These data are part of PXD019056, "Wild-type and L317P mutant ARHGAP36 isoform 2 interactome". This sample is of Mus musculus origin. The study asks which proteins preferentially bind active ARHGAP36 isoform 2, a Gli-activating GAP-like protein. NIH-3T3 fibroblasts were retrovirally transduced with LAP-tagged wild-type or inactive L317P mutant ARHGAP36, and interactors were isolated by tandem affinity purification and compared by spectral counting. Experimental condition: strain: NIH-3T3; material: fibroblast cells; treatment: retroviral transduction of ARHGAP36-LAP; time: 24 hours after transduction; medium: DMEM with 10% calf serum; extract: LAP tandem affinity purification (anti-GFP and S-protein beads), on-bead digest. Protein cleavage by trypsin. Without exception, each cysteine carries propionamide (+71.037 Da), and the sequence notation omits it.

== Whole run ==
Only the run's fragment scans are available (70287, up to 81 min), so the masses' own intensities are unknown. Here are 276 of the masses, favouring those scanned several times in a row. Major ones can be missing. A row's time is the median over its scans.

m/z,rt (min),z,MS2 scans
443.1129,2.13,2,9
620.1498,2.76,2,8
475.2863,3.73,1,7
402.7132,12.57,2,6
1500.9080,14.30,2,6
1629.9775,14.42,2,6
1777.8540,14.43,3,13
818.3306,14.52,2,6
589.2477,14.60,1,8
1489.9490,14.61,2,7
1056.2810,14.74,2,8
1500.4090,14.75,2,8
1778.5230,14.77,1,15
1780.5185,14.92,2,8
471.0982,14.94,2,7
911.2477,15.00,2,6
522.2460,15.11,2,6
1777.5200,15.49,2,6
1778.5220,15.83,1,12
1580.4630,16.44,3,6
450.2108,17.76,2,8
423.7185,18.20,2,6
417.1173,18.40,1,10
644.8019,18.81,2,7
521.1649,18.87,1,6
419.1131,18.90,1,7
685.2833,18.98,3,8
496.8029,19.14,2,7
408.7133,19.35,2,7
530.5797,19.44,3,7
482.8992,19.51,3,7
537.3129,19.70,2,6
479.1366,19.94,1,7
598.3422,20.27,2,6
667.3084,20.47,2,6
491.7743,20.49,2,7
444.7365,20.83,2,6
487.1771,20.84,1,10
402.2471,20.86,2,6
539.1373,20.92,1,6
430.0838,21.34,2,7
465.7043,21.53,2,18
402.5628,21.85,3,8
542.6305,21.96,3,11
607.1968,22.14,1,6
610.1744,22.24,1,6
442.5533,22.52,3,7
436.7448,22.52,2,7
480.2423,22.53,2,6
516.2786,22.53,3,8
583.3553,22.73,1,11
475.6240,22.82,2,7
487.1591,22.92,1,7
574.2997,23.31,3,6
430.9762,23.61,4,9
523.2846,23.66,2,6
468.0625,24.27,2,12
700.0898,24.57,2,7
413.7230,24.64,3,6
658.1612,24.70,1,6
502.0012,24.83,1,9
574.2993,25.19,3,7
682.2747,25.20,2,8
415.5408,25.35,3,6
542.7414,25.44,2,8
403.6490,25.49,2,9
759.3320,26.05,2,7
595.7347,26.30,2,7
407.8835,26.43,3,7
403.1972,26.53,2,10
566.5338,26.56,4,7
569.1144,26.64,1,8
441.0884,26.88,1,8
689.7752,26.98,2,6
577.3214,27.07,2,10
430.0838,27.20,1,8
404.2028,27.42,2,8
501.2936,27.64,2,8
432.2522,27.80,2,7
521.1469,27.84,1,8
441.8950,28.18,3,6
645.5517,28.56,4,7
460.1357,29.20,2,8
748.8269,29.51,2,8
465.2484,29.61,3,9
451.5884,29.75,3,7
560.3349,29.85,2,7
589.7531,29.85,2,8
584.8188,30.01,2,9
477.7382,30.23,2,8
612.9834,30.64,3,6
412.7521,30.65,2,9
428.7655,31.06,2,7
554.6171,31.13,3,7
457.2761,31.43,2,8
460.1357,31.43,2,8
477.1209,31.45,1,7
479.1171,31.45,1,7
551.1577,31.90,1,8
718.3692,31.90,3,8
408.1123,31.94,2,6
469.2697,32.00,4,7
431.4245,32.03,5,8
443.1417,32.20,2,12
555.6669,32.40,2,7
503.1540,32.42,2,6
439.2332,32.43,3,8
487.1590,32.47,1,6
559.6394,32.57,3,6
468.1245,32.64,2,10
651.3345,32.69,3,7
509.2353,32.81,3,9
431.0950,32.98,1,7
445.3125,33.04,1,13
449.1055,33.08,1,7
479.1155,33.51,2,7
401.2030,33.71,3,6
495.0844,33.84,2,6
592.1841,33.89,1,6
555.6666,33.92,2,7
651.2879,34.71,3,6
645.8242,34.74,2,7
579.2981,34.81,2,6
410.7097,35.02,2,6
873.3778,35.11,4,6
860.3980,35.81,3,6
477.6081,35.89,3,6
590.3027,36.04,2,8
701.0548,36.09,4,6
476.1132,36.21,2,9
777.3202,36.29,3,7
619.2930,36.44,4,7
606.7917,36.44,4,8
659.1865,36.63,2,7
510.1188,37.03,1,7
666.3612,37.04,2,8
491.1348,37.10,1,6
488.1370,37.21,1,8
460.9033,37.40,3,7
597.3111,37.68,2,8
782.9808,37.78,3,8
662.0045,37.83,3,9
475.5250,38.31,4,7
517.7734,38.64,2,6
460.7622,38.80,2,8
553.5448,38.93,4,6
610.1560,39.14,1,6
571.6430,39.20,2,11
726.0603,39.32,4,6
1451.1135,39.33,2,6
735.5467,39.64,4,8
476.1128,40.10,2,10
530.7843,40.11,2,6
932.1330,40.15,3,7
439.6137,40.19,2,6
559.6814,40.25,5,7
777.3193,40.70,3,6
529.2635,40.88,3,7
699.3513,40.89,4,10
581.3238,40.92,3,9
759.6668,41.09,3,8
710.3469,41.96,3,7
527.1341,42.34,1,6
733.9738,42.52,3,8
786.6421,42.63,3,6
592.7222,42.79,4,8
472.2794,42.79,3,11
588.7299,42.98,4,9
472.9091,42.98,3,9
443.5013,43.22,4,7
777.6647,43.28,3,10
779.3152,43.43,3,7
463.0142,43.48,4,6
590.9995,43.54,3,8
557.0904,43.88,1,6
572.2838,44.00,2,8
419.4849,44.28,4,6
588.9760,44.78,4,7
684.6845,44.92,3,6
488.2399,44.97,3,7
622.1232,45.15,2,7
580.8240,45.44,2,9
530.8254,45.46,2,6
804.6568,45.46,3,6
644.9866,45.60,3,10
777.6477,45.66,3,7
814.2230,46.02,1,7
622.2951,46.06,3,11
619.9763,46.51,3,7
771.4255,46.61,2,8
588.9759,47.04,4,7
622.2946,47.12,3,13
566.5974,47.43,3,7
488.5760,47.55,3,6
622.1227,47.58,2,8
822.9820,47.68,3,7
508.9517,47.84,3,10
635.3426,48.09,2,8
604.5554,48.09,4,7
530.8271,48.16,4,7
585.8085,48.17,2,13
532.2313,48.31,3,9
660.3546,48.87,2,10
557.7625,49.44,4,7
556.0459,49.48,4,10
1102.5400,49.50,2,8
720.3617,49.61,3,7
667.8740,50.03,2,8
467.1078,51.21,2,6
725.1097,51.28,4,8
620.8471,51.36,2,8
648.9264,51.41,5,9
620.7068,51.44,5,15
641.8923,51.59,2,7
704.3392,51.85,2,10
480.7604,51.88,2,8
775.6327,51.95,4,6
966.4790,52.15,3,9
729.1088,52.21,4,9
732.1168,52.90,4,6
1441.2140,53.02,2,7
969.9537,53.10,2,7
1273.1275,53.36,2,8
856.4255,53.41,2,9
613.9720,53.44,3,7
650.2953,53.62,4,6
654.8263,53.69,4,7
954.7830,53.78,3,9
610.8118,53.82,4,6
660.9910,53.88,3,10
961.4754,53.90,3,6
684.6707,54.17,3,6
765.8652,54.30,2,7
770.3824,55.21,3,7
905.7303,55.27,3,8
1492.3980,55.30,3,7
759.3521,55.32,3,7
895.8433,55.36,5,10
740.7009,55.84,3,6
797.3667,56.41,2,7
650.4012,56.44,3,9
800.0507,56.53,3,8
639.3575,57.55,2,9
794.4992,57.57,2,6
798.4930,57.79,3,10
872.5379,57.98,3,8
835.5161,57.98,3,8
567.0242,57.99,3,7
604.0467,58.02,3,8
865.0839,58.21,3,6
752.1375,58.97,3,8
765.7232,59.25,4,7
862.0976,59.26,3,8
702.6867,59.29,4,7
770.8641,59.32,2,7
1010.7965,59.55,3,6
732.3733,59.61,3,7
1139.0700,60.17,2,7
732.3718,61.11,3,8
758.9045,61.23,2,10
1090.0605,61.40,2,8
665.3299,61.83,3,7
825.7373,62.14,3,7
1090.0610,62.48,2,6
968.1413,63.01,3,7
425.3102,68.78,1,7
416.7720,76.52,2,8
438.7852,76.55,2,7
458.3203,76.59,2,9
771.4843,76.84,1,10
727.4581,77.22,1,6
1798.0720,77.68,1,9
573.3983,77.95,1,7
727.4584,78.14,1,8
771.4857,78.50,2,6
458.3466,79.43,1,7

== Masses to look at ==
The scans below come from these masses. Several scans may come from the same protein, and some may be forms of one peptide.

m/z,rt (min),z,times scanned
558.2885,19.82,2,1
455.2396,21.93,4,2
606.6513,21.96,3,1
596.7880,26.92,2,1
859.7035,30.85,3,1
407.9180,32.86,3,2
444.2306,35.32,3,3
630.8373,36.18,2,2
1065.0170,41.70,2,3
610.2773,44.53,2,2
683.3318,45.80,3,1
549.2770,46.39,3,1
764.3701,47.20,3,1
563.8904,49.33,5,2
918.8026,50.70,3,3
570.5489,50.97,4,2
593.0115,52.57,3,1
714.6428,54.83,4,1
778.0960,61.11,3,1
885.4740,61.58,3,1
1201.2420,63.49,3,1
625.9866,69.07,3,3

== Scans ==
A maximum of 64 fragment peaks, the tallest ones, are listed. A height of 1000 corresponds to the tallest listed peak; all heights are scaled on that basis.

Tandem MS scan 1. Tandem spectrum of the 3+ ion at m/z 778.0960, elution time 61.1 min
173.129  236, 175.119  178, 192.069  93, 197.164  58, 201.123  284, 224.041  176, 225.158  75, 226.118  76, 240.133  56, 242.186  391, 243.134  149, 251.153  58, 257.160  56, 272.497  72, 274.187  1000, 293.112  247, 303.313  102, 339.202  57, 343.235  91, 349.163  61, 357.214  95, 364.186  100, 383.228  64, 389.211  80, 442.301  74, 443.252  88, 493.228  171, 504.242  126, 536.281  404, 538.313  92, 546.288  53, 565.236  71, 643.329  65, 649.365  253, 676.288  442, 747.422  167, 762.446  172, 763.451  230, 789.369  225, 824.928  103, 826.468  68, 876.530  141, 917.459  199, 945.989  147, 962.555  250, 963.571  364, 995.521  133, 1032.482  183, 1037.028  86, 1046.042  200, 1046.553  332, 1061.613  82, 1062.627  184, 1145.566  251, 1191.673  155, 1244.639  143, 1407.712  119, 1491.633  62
Candidate: LKTVLELQYVLDKLGDDDVR
Match probability: 0.99
Also possible: none
Protein: Caprin-1 (Caprin1, Q60865)
Annotation:
internal TV-CO 173.129
y_1 175.119
internal TV 201.123
b_2-NH3 225.158
b_2 242.186
internal LE 243.134
y_2-NH3 257.160
y_2 274.187
b_3 343.235
internal LDK 357.214
y_3 389.211
b_4 442.301
internal TVLE 443.252
y_4 504.242
y_6 676.288
b_13-H2O²⁺ 763.451
y_7 789.369
y_14²⁺ 824.928
y_8 917.459
y_16²⁺ 945.989
y_17²⁺ 995.521
y_9 1032.482
y_18-H2O²⁺ 1037.028
y_18²⁺ 1046.042
y_18²⁺+i 1046.553
y_10 1145.566
y_11 1244.639
y_12 1407.712

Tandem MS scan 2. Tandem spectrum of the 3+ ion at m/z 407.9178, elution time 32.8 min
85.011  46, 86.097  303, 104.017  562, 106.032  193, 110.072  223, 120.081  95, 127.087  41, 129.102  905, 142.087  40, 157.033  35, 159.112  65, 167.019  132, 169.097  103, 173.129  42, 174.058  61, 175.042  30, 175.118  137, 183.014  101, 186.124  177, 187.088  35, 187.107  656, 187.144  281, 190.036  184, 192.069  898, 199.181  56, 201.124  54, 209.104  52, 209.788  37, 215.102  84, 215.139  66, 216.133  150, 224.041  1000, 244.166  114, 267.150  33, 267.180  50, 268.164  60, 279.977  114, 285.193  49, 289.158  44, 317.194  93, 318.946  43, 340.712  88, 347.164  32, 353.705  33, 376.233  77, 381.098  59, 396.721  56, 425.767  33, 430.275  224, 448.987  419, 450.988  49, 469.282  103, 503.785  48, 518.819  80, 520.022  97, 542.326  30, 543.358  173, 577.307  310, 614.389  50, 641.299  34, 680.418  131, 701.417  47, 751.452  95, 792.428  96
Candidate: GKVSVAHLLAAR
Match probability: 0.99
Also possible: none
Protein: Protein FAM98A (Fam98a, Q3TJZ6)
Annotation:
L/I immonium 86.097
H immonium 110.072
b_2-NH3 169.097
y_1 175.118
b_2 186.124
b_3-H2O 267.180
b_3-NH3 268.164
b_3 285.193
y_3 317.194
y_6²⁺ 340.712
y_7²⁺ 376.233
y_8²⁺ 425.767
y_4 430.275
y_9²⁺ 469.282
y_10²⁺ 518.819
b_6 542.326
y_5 543.358
y_6 680.418
y_7 751.452

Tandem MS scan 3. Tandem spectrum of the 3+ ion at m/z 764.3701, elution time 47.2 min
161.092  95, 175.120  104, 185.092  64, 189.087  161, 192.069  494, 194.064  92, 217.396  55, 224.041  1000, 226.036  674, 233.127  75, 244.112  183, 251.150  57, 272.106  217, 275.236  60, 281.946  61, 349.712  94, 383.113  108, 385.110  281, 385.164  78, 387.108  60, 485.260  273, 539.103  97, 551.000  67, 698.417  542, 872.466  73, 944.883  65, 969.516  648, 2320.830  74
Candidate: TSGFGSGKPSEASEPCPAELLR
Match probability: 0.60
Also possible: none
Protein: Microtubule cross-linking factor 1 (Mtcl1, Q3UHU5), if the peptide is right
Annotation:
a_2 161.092
y_1 175.120
b_2 189.087
y_6²⁺ 349.712
y_8²⁺ 485.260
y_6 698.417
y_7 872.466
y_8 969.516

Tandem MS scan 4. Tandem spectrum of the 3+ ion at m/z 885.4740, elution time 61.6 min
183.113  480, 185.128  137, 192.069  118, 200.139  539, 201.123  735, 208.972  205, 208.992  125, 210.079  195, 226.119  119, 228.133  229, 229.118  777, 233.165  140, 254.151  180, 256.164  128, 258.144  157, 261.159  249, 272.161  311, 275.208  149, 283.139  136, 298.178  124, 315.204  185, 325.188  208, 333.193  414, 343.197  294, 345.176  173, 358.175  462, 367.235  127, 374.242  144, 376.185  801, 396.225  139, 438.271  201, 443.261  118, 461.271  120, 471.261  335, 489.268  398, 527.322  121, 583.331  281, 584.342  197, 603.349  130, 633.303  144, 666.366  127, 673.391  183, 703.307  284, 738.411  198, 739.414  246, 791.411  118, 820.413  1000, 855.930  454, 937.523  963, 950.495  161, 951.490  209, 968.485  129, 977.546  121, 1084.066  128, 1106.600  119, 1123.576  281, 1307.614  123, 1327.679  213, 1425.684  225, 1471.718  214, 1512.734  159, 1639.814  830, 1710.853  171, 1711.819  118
Candidate: EVFLLAASIAPAGSGFGEPGTVHIWK
Match probability: 0.90
Also possible: none
Protein: ADP-ribosylation factor-like protein 10 (Arl10, Q9QXJ4)
Annotation:
internal LA 185.128
a_2 201.123
internal PAG 226.119
b_2 229.118
internal FL-CO 233.165
internal ASI-H2O 254.151
internal LAA 256.164
internal GTV 258.144
internal FL 261.159
internal ASI 272.161
y_2 333.193
internal LAAS 343.197
b_3-H2O 358.175
internal FLL 374.242
b_3 376.185
a_4 461.271
b_4-H2O 471.261
b_4 489.268
y_4 583.331
b_5-H2O 584.342
b_6 673.391
y_16²⁺ 820.413
y_17²⁺ 855.930
y_8 937.523
y_10 1123.576
y_12 1327.679
y_14 1471.718
y_16 1639.814
y_17 1710.853

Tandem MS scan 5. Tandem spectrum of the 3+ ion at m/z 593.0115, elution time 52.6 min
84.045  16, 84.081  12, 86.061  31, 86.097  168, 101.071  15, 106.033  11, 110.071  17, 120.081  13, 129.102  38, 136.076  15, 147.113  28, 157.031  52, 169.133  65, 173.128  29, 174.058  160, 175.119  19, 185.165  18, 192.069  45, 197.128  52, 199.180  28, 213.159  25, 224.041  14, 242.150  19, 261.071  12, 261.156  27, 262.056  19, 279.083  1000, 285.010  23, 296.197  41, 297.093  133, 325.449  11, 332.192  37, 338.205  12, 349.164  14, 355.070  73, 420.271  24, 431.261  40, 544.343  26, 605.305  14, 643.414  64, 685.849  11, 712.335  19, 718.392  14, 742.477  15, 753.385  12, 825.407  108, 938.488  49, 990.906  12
Candidate: LLDRDPDLPVVIVANK
Match probability: 0.99
Also possible: none
Protein: ADP-ribosylation factor-like protein 10 (Arl10, Q9QXJ4)
Annotation:
K-NH3 immonium 84.081
L/I immonium 86.097
y_1-H2O 129.102
y_1 147.113
a_2 199.180
y_2 261.156
internal PVV 296.197
y_3 332.192
y_8²⁺ 420.271
y_4 431.261
y_5 544.343
y_6 643.414
y_7 742.477
b_7 825.407
b_8 938.488

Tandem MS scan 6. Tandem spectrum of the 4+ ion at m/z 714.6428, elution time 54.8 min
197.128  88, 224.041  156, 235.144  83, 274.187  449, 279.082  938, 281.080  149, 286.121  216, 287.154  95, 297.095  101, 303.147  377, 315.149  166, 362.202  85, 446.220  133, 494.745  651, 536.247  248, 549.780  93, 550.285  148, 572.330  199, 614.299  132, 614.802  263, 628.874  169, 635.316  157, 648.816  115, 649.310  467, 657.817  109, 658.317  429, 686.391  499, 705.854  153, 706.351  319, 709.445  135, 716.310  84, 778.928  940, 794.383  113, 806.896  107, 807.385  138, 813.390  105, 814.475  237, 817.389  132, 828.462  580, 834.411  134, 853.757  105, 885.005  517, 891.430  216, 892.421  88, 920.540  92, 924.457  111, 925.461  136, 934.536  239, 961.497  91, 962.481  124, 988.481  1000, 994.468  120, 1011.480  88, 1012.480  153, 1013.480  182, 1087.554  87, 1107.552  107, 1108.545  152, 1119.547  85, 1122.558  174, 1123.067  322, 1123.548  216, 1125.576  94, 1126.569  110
Candidate: RVVLRGEVAYIDGQVLVPPGYGQDVR
Match probability: 0.90
Also possible: none
Protein: Multifunctional protein CAD (Cad, B2RQC6)
Annotation:
internal VP 197.128
y_2 274.187
y_8²⁺ 446.220
y_9²⁺ 494.745
b_10²⁺ 572.330
b_11²⁺ 628.874
b_12²⁺ 686.391
b_14²⁺ 778.928
y_7 794.383
b_15²⁺ 828.462
b_16²⁺ 885.005
y_8 891.430
b_17²⁺ 934.536
y_9 988.481
y_10 1087.554
y_21-H2O²⁺ 1107.552

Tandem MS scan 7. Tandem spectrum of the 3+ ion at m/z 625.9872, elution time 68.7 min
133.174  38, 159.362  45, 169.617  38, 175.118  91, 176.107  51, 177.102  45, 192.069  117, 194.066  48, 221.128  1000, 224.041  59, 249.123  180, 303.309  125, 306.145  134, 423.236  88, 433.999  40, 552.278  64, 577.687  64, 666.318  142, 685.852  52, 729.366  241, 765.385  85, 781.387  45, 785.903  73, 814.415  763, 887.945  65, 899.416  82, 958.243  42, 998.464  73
Candidate: no peptide assigned

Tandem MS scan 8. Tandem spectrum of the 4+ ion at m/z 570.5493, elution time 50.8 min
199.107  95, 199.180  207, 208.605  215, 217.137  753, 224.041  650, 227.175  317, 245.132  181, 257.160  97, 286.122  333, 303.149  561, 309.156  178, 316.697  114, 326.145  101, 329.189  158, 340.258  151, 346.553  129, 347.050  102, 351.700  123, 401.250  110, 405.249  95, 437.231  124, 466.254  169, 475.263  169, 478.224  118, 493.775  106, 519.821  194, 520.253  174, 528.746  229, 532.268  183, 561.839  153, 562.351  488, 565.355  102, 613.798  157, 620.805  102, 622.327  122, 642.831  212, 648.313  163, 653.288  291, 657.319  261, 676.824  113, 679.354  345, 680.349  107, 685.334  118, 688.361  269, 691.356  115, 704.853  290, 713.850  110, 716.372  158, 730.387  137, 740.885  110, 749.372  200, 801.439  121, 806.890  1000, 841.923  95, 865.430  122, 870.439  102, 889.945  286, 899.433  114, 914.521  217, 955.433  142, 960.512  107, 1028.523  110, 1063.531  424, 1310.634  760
Candidate: MLAGKPPVEGHVPTWGFNSVR
Match probability: 0.90
Also possible: none
Protein: ADP-ribosylation factor-like protein 10 (Arl10, Q9QXJ4)
Annotation:
a_2 217.137
b_2 245.132
y_2-NH3 257.160
y_4 475.263
y_9²⁺ 532.268
y_5 622.327
y_6 679.354
y_7 865.430
y_16²⁺ 889.945
y_9 1063.531
Another precursor seems to contribute: STHPPPLPAKEEPVEALTSSWEHGPR/5 at m/z 570.69, with b_3 326.145, y_4 466.254, b_5 520.253, b_7 730.387, y_8 955.433

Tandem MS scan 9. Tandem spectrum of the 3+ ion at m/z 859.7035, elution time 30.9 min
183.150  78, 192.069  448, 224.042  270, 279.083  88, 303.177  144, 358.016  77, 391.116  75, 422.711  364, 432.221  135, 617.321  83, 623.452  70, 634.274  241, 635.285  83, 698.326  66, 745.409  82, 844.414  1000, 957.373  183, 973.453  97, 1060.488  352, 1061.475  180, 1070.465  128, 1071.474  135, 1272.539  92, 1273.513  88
Candidate: INHTDSSSDLSDCASEPLSDEQR
Match probability: 0.90
Also possible: none
Protein: Microtubule cross-linking factor 1 (Mtcl1, Q3UHU5)
Annotation:
y_2 303.177
y_7²⁺ 422.711
y_3 432.221
y_5 634.274
y_7 844.414
b_9 957.373
y_8 973.453
y_9 1060.488
b_10 1070.465
b_10+i 1071.474
b_12 1272.539

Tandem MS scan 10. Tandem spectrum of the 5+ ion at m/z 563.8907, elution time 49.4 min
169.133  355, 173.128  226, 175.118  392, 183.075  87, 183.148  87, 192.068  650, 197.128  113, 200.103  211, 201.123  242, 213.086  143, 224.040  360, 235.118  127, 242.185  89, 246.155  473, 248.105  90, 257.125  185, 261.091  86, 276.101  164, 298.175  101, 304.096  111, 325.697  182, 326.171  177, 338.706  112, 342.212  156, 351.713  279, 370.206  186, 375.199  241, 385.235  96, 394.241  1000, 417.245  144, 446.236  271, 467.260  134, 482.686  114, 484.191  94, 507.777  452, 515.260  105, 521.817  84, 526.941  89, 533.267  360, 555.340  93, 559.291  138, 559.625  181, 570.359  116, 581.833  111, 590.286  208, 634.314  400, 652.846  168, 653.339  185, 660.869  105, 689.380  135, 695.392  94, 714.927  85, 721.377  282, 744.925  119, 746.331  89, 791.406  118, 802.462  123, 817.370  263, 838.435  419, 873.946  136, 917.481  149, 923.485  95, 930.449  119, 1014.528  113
Candidate: AQGLPVTCEVAPHHLFLNREDLER
Match probability: 0.99
Also possible: none
Protein: Multifunctional protein CAD (Cad, B2RQC6)
Annotation:
y_1 175.118
b_2-NH3 183.075
b_2 200.103
b_3 257.125
internal PVT 298.175
a_4 342.212
b_4 370.206
internal FLN 375.199
y_3 417.245
b_5 467.260
y_12³⁺ 526.941
y_13³⁺ 559.291
y_13³⁺+i 559.625
y_10²⁺ 652.846
y_11²⁺ 721.377
y_13²⁺ 838.435
y_14²⁺ 873.946
y_15²⁺ 923.485

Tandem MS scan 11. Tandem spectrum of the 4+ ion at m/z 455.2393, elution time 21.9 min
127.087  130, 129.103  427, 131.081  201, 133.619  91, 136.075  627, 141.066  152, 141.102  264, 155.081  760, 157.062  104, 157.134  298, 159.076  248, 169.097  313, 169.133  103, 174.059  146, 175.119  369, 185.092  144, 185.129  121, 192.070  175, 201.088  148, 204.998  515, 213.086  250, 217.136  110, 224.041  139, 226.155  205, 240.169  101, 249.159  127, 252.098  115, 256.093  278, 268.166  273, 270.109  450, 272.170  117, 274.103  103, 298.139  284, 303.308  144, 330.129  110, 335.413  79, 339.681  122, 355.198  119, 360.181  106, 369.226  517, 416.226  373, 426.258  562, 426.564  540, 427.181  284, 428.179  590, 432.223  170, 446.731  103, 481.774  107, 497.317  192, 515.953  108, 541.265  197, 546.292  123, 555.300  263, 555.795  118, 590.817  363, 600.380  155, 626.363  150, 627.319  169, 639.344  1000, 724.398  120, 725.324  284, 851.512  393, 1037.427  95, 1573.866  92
Candidate: ASDPGLPAEEPKEKPPR
Match probability: 0.99
Also possible: none
Protein: Multifunctional protein CAD (Cad, B2RQC6)
Annotation:
internal PG-CO 127.087
a_2 131.081
b_2-H2O 141.066
internal PA-CO 141.102
internal PG 155.081
b_2 159.076
internal PA 169.097
y_1 175.119
internal DP-CO 185.092
internal AE 201.088
internal DP 213.086
internal PK 226.155
y_4²⁺ 249.159
b_3-H2O 256.093
internal PGL 268.166
internal DPG 270.109
y_2 272.170
b_3 274.103
internal PAE 298.139
internal AEE 330.129
internal EPK 355.198
y_3 369.226
y_7²⁺ 426.258
y_11³⁺ 426.564
internal PAEE 427.181
b_5 428.179
y_8-H2O²⁺ 481.774
y_4 497.317
b_6 541.265
y_9-H2O²⁺ 546.292
y_9²⁺ 555.300
y_10²⁺ 590.817
y_5 626.363
y_11²⁺ 639.344
y_13²⁺ 724.398
y_7 851.512

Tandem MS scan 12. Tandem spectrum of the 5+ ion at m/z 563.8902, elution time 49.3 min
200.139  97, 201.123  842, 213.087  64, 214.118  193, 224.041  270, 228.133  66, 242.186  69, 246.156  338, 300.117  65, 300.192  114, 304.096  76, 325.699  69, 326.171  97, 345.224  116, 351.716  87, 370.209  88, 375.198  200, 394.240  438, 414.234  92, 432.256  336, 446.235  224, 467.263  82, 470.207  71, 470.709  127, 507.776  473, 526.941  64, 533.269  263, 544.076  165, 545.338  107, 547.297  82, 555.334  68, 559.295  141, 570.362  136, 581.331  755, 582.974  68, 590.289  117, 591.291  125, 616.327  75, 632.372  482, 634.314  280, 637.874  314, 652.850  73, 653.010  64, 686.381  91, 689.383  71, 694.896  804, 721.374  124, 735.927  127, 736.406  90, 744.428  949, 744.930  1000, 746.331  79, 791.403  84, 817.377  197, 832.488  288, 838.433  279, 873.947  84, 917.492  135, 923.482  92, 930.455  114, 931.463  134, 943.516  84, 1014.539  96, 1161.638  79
The same precursor as scan 10 and at about the same time. Recurring here: scan 10's b_5, y_10²⁺, y_11²⁺, y_12³⁺, y_13²⁺, y_13³⁺, y_14²⁺ and y_15²⁺.
Candidate: AQGLPVTCEVAPHHLFLNREDLER
Match probability: 0.90
Also possible: none
Protein: Multifunctional protein CAD (Cad, B2RQC6)
Annotation:
b_4 370.209
b_5 467.263
y_12³⁺ 526.941
y_13³⁺ 559.295
y_14³⁺ 582.974
y_10²⁺ 652.850
y_11²⁺ 721.374
y_13²⁺ 838.433
y_14²⁺ 873.947
y_15²⁺ 923.482
y_7 931.463

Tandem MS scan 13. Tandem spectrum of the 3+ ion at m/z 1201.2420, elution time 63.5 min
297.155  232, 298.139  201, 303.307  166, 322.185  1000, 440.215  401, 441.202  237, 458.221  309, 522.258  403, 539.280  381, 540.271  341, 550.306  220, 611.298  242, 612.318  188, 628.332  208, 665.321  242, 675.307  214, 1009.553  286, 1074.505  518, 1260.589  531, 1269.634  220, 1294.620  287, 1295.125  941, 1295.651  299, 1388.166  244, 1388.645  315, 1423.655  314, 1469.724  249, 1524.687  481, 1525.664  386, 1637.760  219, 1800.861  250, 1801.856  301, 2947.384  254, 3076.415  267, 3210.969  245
Candidate: QIDTVAAEWPAQTNYLYLTYWGNTHDLDFR
Match probability: 0.90
Also possible: none
Protein: Multifunctional protein CAD (Cad, B2RQC6)
Annotation:
internal PAQ 297.155
y_2 322.185
b_4-H2O 440.215
b_4-NH3 441.202
b_4 458.221
b_5-H2O 539.280
b_5-NH3 540.271
y_4 550.306
b_6-NH3 611.298
b_6 628.332
y_5 665.321
internal PAQTNY 675.307
y_9 1074.505
y_10 1260.589
y_21²⁺ 1294.620
y_11 1423.655
y_12 1524.687
y_13 1637.760
y_14 1800.861
b_16 1801.856

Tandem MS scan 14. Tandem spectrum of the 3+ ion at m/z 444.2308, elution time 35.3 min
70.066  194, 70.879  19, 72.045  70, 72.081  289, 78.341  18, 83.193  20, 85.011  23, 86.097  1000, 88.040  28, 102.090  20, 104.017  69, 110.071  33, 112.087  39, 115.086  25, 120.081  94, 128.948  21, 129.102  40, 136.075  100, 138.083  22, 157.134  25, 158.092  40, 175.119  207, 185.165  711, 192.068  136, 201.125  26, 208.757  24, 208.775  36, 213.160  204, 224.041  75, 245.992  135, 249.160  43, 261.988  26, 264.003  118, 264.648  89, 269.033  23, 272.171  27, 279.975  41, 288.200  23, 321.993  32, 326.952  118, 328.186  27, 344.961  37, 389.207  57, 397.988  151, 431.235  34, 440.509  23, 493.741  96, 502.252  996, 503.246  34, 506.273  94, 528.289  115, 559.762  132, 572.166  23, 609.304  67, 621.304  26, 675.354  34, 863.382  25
Candidate: LVDPERDMSLR
Match probability: 0.99
Also possible: none
Protein: Caprin-1 (Caprin1, Q60865)
Annotation:
P immonium 70.066
V immonium 72.081
L/I immonium 86.097
D immonium 88.040
R-NH3 immonium 112.087
y_1-NH3 158.092
y_1 175.119
a_2 185.165
b_2 213.160
y_2 288.200
b_3 328.186
y_6²⁺ 389.207
y_8-NH3²⁺ 493.741
y_8²⁺ 502.252
y_4 506.273
y_9²⁺ 559.762
y_10²⁺ 609.304
y_5 621.304

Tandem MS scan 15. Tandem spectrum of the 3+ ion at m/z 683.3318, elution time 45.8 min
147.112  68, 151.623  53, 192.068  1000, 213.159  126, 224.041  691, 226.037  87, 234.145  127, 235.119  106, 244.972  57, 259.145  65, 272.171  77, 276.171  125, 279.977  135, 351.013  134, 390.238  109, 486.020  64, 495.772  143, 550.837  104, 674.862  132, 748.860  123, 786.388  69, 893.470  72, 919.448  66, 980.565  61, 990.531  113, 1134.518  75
Candidate: FKFEPHQESGWLGDGVSK
Match probability: 0.90
Also possible: none
Protein: Microtubule cross-linking factor 1 (Mtcl1, Q3UHU5)
Annotation:
y_1 147.112
y_2 234.145
b_2-NH3 259.145
b_2 276.171
y_4 390.238
y_14²⁺ 748.860
b_6 786.388

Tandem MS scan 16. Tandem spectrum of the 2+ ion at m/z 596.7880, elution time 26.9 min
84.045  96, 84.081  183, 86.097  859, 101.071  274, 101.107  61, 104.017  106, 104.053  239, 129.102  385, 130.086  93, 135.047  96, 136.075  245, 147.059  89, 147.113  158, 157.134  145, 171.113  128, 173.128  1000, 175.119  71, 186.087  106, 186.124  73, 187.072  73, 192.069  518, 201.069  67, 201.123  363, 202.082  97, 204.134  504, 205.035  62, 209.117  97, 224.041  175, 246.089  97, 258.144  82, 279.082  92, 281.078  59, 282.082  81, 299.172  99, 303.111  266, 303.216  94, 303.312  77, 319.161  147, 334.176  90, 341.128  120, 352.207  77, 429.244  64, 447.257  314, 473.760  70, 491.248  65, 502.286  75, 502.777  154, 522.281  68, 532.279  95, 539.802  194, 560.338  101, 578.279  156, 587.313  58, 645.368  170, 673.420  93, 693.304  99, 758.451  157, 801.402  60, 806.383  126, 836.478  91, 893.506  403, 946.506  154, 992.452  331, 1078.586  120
Candidate: SLGELDSSAEGK
Match probability: 0.99
Also possible: none
Protein: Microtubule cross-linking factor 1 (Mtcl1, Q3UHU5)
Annotation:
E-H2O immonium 84.045
K-NH3 immonium 84.081
L/I immonium 86.097
K immonium 101.107
y_1-H2O 129.102
y_1-NH3 130.086
y_1 147.113
a_2 173.128
y_2-H2O 186.124
b_2 201.123
y_2 204.134
b_3 258.144
y_5 491.248
y_6 578.279
y_7 693.304
y_8 806.383
y_10 992.452
Another precursor seems to contribute: IGQGYLIKDGK/2 at m/z 596.34, with b_2 171.113, b_3 299.172, y_3 319.161, y_4 447.257, y_5 560.338, y_6 673.420, y_8 893.506, y_10 1078.586

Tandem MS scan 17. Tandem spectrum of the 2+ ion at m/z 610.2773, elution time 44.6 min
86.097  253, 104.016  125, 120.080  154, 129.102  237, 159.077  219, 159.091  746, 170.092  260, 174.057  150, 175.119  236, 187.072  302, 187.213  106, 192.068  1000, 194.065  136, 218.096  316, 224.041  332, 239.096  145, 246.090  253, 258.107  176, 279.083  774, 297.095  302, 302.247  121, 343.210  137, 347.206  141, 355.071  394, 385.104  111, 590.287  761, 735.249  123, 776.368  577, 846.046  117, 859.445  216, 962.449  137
Candidate: GEAWWGADTAR
Match probability: 0.99
Also possible: none
Protein: ADP-ribosylation factor-like protein 10 (Arl10, Q9QXJ4)
Annotation:
a_2 159.077
W immonium 159.091
y_1 175.119
b_2 187.072
b_3 258.107
y_3 347.206
y_6 590.287
y_7 776.368
y_8 962.449

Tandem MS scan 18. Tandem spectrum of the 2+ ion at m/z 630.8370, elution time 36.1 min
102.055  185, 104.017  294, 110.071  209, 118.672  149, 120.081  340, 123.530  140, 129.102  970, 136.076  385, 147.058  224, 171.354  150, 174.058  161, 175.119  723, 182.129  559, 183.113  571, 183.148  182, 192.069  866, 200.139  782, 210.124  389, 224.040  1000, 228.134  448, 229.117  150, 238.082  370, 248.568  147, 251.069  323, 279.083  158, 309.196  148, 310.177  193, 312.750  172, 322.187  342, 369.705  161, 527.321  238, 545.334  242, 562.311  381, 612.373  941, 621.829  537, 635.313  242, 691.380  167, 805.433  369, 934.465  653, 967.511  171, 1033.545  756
Candidate: QVVENQQLFR
Match probability: 0.99
Also possible: none
Protein: Microtubule cross-linking factor 1 (Mtcl1, Q3UHU5)
Annotation:
E immonium 102.055
F immonium 120.081
y_1 175.119
a_2 200.139
b_2-H2O 210.124
b_2 228.134
b_3-H2O 309.196
b_3-NH3 310.177
y_2 322.187
prec-H2O²⁺ 621.829
y_5 691.380
y_6 805.433
y_7 934.465
y_8 1033.545

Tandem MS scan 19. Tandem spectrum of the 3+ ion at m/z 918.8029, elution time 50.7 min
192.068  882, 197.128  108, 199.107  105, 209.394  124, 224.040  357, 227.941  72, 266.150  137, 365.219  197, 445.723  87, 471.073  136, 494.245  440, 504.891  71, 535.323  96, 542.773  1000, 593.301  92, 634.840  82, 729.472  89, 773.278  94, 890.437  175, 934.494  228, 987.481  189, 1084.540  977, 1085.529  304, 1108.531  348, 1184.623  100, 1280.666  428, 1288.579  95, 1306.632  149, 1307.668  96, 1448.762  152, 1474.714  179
Candidate: VPPLQSSGPACPTPAPVPPPEAPSSFR
Match probability: 0.90
Also possible: none
Protein: Proline-, glutamic acid- and leucine-rich protein 1 (Pelp1, Q9DBD5)
Annotation:
b_2 197.128
internal PT 199.107
internal PAP 266.150
internal PAPV 365.219
y_8²⁺ 445.723
y_9²⁺ 494.245
b_5 535.323
y_10²⁺ 542.773
y_5 593.301
y_8 890.437
b_10 934.494
y_9 987.481
y_10 1084.540
b_11 1108.531
y_12 1280.666
b_13 1306.632
y_14 1448.762
b_15 1474.714

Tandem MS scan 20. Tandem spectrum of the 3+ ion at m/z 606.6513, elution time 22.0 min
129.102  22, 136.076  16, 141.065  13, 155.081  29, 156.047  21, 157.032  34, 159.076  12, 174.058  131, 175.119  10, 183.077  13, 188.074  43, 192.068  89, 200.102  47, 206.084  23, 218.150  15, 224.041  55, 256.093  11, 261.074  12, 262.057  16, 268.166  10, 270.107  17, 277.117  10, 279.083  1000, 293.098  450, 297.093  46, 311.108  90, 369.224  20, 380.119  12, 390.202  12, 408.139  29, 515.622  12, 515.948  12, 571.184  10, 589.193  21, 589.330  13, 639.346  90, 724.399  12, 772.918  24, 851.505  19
Same neutral mass as scan 11, at another charge and at about the same time. Shared peaks include that scan's b_2, y_1, y_3, y_7, y_11²⁺ and y_13²⁺.
Candidate: ASDPGLPAEEPKEKPPR
Match probability: 0.90
Also possible: none
Protein: Multifunctional protein CAD (Cad, B2RQC6)
Annotation:
b_2-H2O 141.065
b_2 159.076
y_1 175.119
b_3-H2O 256.093
y_3 369.224
y_14³⁺ 515.622
y_11²⁺ 639.346
y_13²⁺ 724.399
y_14²⁺ 772.918
y_7 851.505

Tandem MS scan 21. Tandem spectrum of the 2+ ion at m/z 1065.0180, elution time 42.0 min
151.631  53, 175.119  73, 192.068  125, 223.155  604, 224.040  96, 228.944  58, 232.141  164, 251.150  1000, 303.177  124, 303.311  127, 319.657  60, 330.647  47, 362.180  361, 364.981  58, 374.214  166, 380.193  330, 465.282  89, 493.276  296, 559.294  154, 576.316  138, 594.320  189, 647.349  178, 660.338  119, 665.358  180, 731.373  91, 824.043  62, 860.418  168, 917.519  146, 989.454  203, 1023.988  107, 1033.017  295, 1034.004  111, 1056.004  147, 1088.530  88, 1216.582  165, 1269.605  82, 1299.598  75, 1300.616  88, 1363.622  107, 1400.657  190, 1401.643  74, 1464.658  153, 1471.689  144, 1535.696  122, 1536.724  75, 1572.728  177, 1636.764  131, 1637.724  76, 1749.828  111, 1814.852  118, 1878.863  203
Candidate: not identified

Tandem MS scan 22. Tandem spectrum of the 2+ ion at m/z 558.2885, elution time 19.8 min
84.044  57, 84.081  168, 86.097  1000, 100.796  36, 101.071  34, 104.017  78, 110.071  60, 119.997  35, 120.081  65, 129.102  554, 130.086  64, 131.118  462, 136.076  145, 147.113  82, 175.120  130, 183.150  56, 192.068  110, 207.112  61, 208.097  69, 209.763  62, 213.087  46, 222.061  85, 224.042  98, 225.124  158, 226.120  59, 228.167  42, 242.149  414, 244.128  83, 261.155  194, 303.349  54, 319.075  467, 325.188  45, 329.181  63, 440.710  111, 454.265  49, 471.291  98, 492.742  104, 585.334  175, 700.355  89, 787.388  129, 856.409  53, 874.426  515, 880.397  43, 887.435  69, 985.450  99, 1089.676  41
Candidate: LQSSDGGPLNK
Match probability: 0.99
Also possible: none
Protein: Microtubule cross-linking factor 1 (Mtcl1, Q3UHU5)
Annotation:
Q-NH3 immonium 84.044
K-NH3 immonium 84.081
L/I immonium 86.097
Q immonium 101.071
y_1-H2O 129.102
y_1-NH3 130.086
y_1 147.113
b_2-NH3 225.124
b_2 242.149
y_2-NH3 244.128
y_2 261.155
internal PLN 325.188
b_3 329.181
y_4-NH3 454.265
y_4 471.291
y_10-H2O²⁺ 492.742
y_6 585.334
y_7 700.355
y_8 787.388
y_9-H2O 856.409
y_9 874.426
y_10-NH3 985.450

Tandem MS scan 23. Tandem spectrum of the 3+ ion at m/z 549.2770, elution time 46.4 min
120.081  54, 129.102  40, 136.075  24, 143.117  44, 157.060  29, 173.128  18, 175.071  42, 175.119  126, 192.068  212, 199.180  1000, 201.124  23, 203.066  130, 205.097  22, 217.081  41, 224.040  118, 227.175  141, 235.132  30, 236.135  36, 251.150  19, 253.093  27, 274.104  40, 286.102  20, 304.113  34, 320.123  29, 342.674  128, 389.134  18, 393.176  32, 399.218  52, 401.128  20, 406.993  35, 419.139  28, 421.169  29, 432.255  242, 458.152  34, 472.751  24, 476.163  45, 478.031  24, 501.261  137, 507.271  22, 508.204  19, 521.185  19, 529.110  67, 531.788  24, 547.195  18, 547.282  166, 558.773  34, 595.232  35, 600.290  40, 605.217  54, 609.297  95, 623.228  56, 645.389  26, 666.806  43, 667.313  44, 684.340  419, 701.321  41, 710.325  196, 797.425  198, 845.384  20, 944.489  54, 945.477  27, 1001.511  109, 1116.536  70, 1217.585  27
Candidate: LISDTDGFIHDSGLR
Match probability: 0.99
Also possible: none
Protein: Microtubule cross-linking factor 1 (Mtcl1, Q3UHU5)
Annotation:
F immonium 120.081
internal IS-CO 173.128
internal SD-CO 175.071
y_1 175.119
a_2 199.180
internal IS 201.124
internal SD 203.066
internal GF 205.097
internal DT 217.081
b_2 227.175
internal IH 251.150
internal HD 253.093
internal TDG 274.104
internal SDT-H2O 286.102
internal SDT 304.113
internal DGF 320.123
y_6²⁺ 342.674
y_7²⁺ 399.218
internal SDTD 419.139
internal TDGF 421.169
y_4 432.255
y_8²⁺ 472.751
y_9²⁺ 501.261
y_5 547.282
y_10²⁺ 558.773
y_11-H2O²⁺ 600.290
y_11²⁺ 609.297
y_12²⁺ 666.806
y_6-NH3 667.313
y_6 684.340
y_13-H2O²⁺ 701.321
y_13²⁺ 710.325
y_7 797.425
y_8 944.489
y_9 1001.511
y_10 1116.536
y_11 1217.585

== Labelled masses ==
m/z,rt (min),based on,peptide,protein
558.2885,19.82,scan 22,LQSSDGGPLNK,Mtcl1
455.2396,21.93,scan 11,ASDPGLPAEEPKEKPPR,Cad
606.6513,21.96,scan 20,ASDPGLPAEEPKEKPPR,Cad
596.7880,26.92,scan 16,SLGELDSSAEGK,Mtcl1
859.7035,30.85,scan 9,INHTDSSSDLSDCASEPLSDEQR,Mtcl1
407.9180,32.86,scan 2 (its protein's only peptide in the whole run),GKVSVAHLLAAR,Fam98a (rests on one peptide)
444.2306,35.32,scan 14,LVDPERDMSLR,Caprin1
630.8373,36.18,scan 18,QVVENQQLFR,Mtcl1
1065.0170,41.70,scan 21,unknown,-
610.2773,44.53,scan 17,GEAWWGADTAR,Arl10
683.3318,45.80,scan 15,FKFEPHQESGWLGDGVSK,Mtcl1
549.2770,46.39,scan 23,LISDTDGFIHDSGLR,Mtcl1
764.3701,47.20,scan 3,TSGFGSGKPSEASEPCPAELLR (uncertain),"Mtcl1, if the peptide is right"
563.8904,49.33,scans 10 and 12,AQGLPVTCEVAPHHLFLNREDLER,Cad
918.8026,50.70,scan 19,VPPLQSSGPACPTPAPVPPPEAPSSFR,Pelp1
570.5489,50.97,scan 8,MLAGKPPVEGHVPTWGFNSVR,Arl10
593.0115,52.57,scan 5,LLDRDPDLPVVIVANK,Arl10
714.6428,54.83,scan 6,RVVLRGEVAYIDGQVLVPPGYGQDVR,Cad
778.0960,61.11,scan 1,LKTVLELQYVLDKLGDDDVR,Caprin1
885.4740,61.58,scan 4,EVFLLAASIAPAGSGFGEPGTVHIWK,Arl10
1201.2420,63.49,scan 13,QIDTVAAEWPAQTNYLYLTYWGNTHDLDFR,Cad
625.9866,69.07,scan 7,unknown,-

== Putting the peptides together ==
- Scans 1 and 14: 2 peptides of Caprin-1 (Caprin1, Q60865). These scans cover residues 144-163 and 190-200 of its 707 residues.
- Scans 4, 5, 8 and 17: 4 peptides of ADP-ribosylation factor-like protein 10 (Arl10, Q9QXJ4). These scans cover residues 43-53, 95-115, 170-185 and 211-236 of its 243 residues.
- Scans 6, 10, 11, 12, 13 and 20: 4 peptides of Multifunctional protein CAD (Cad, B2RQC6). These scans cover residues 902-931, 1629-1652, 1785-1810 and 1858-1874 of its 2225 residues.
- Scans 9, 15, 16, 18, 22 and 23: 6 peptides of Microtubule cross-linking factor 1 (Mtcl1, Q3UHU5). These scans cover residues 195-217, 661-678, 823-837, 1112-1132 and 1187-1198 of its 1945 residues. Scan 3 may belong here too.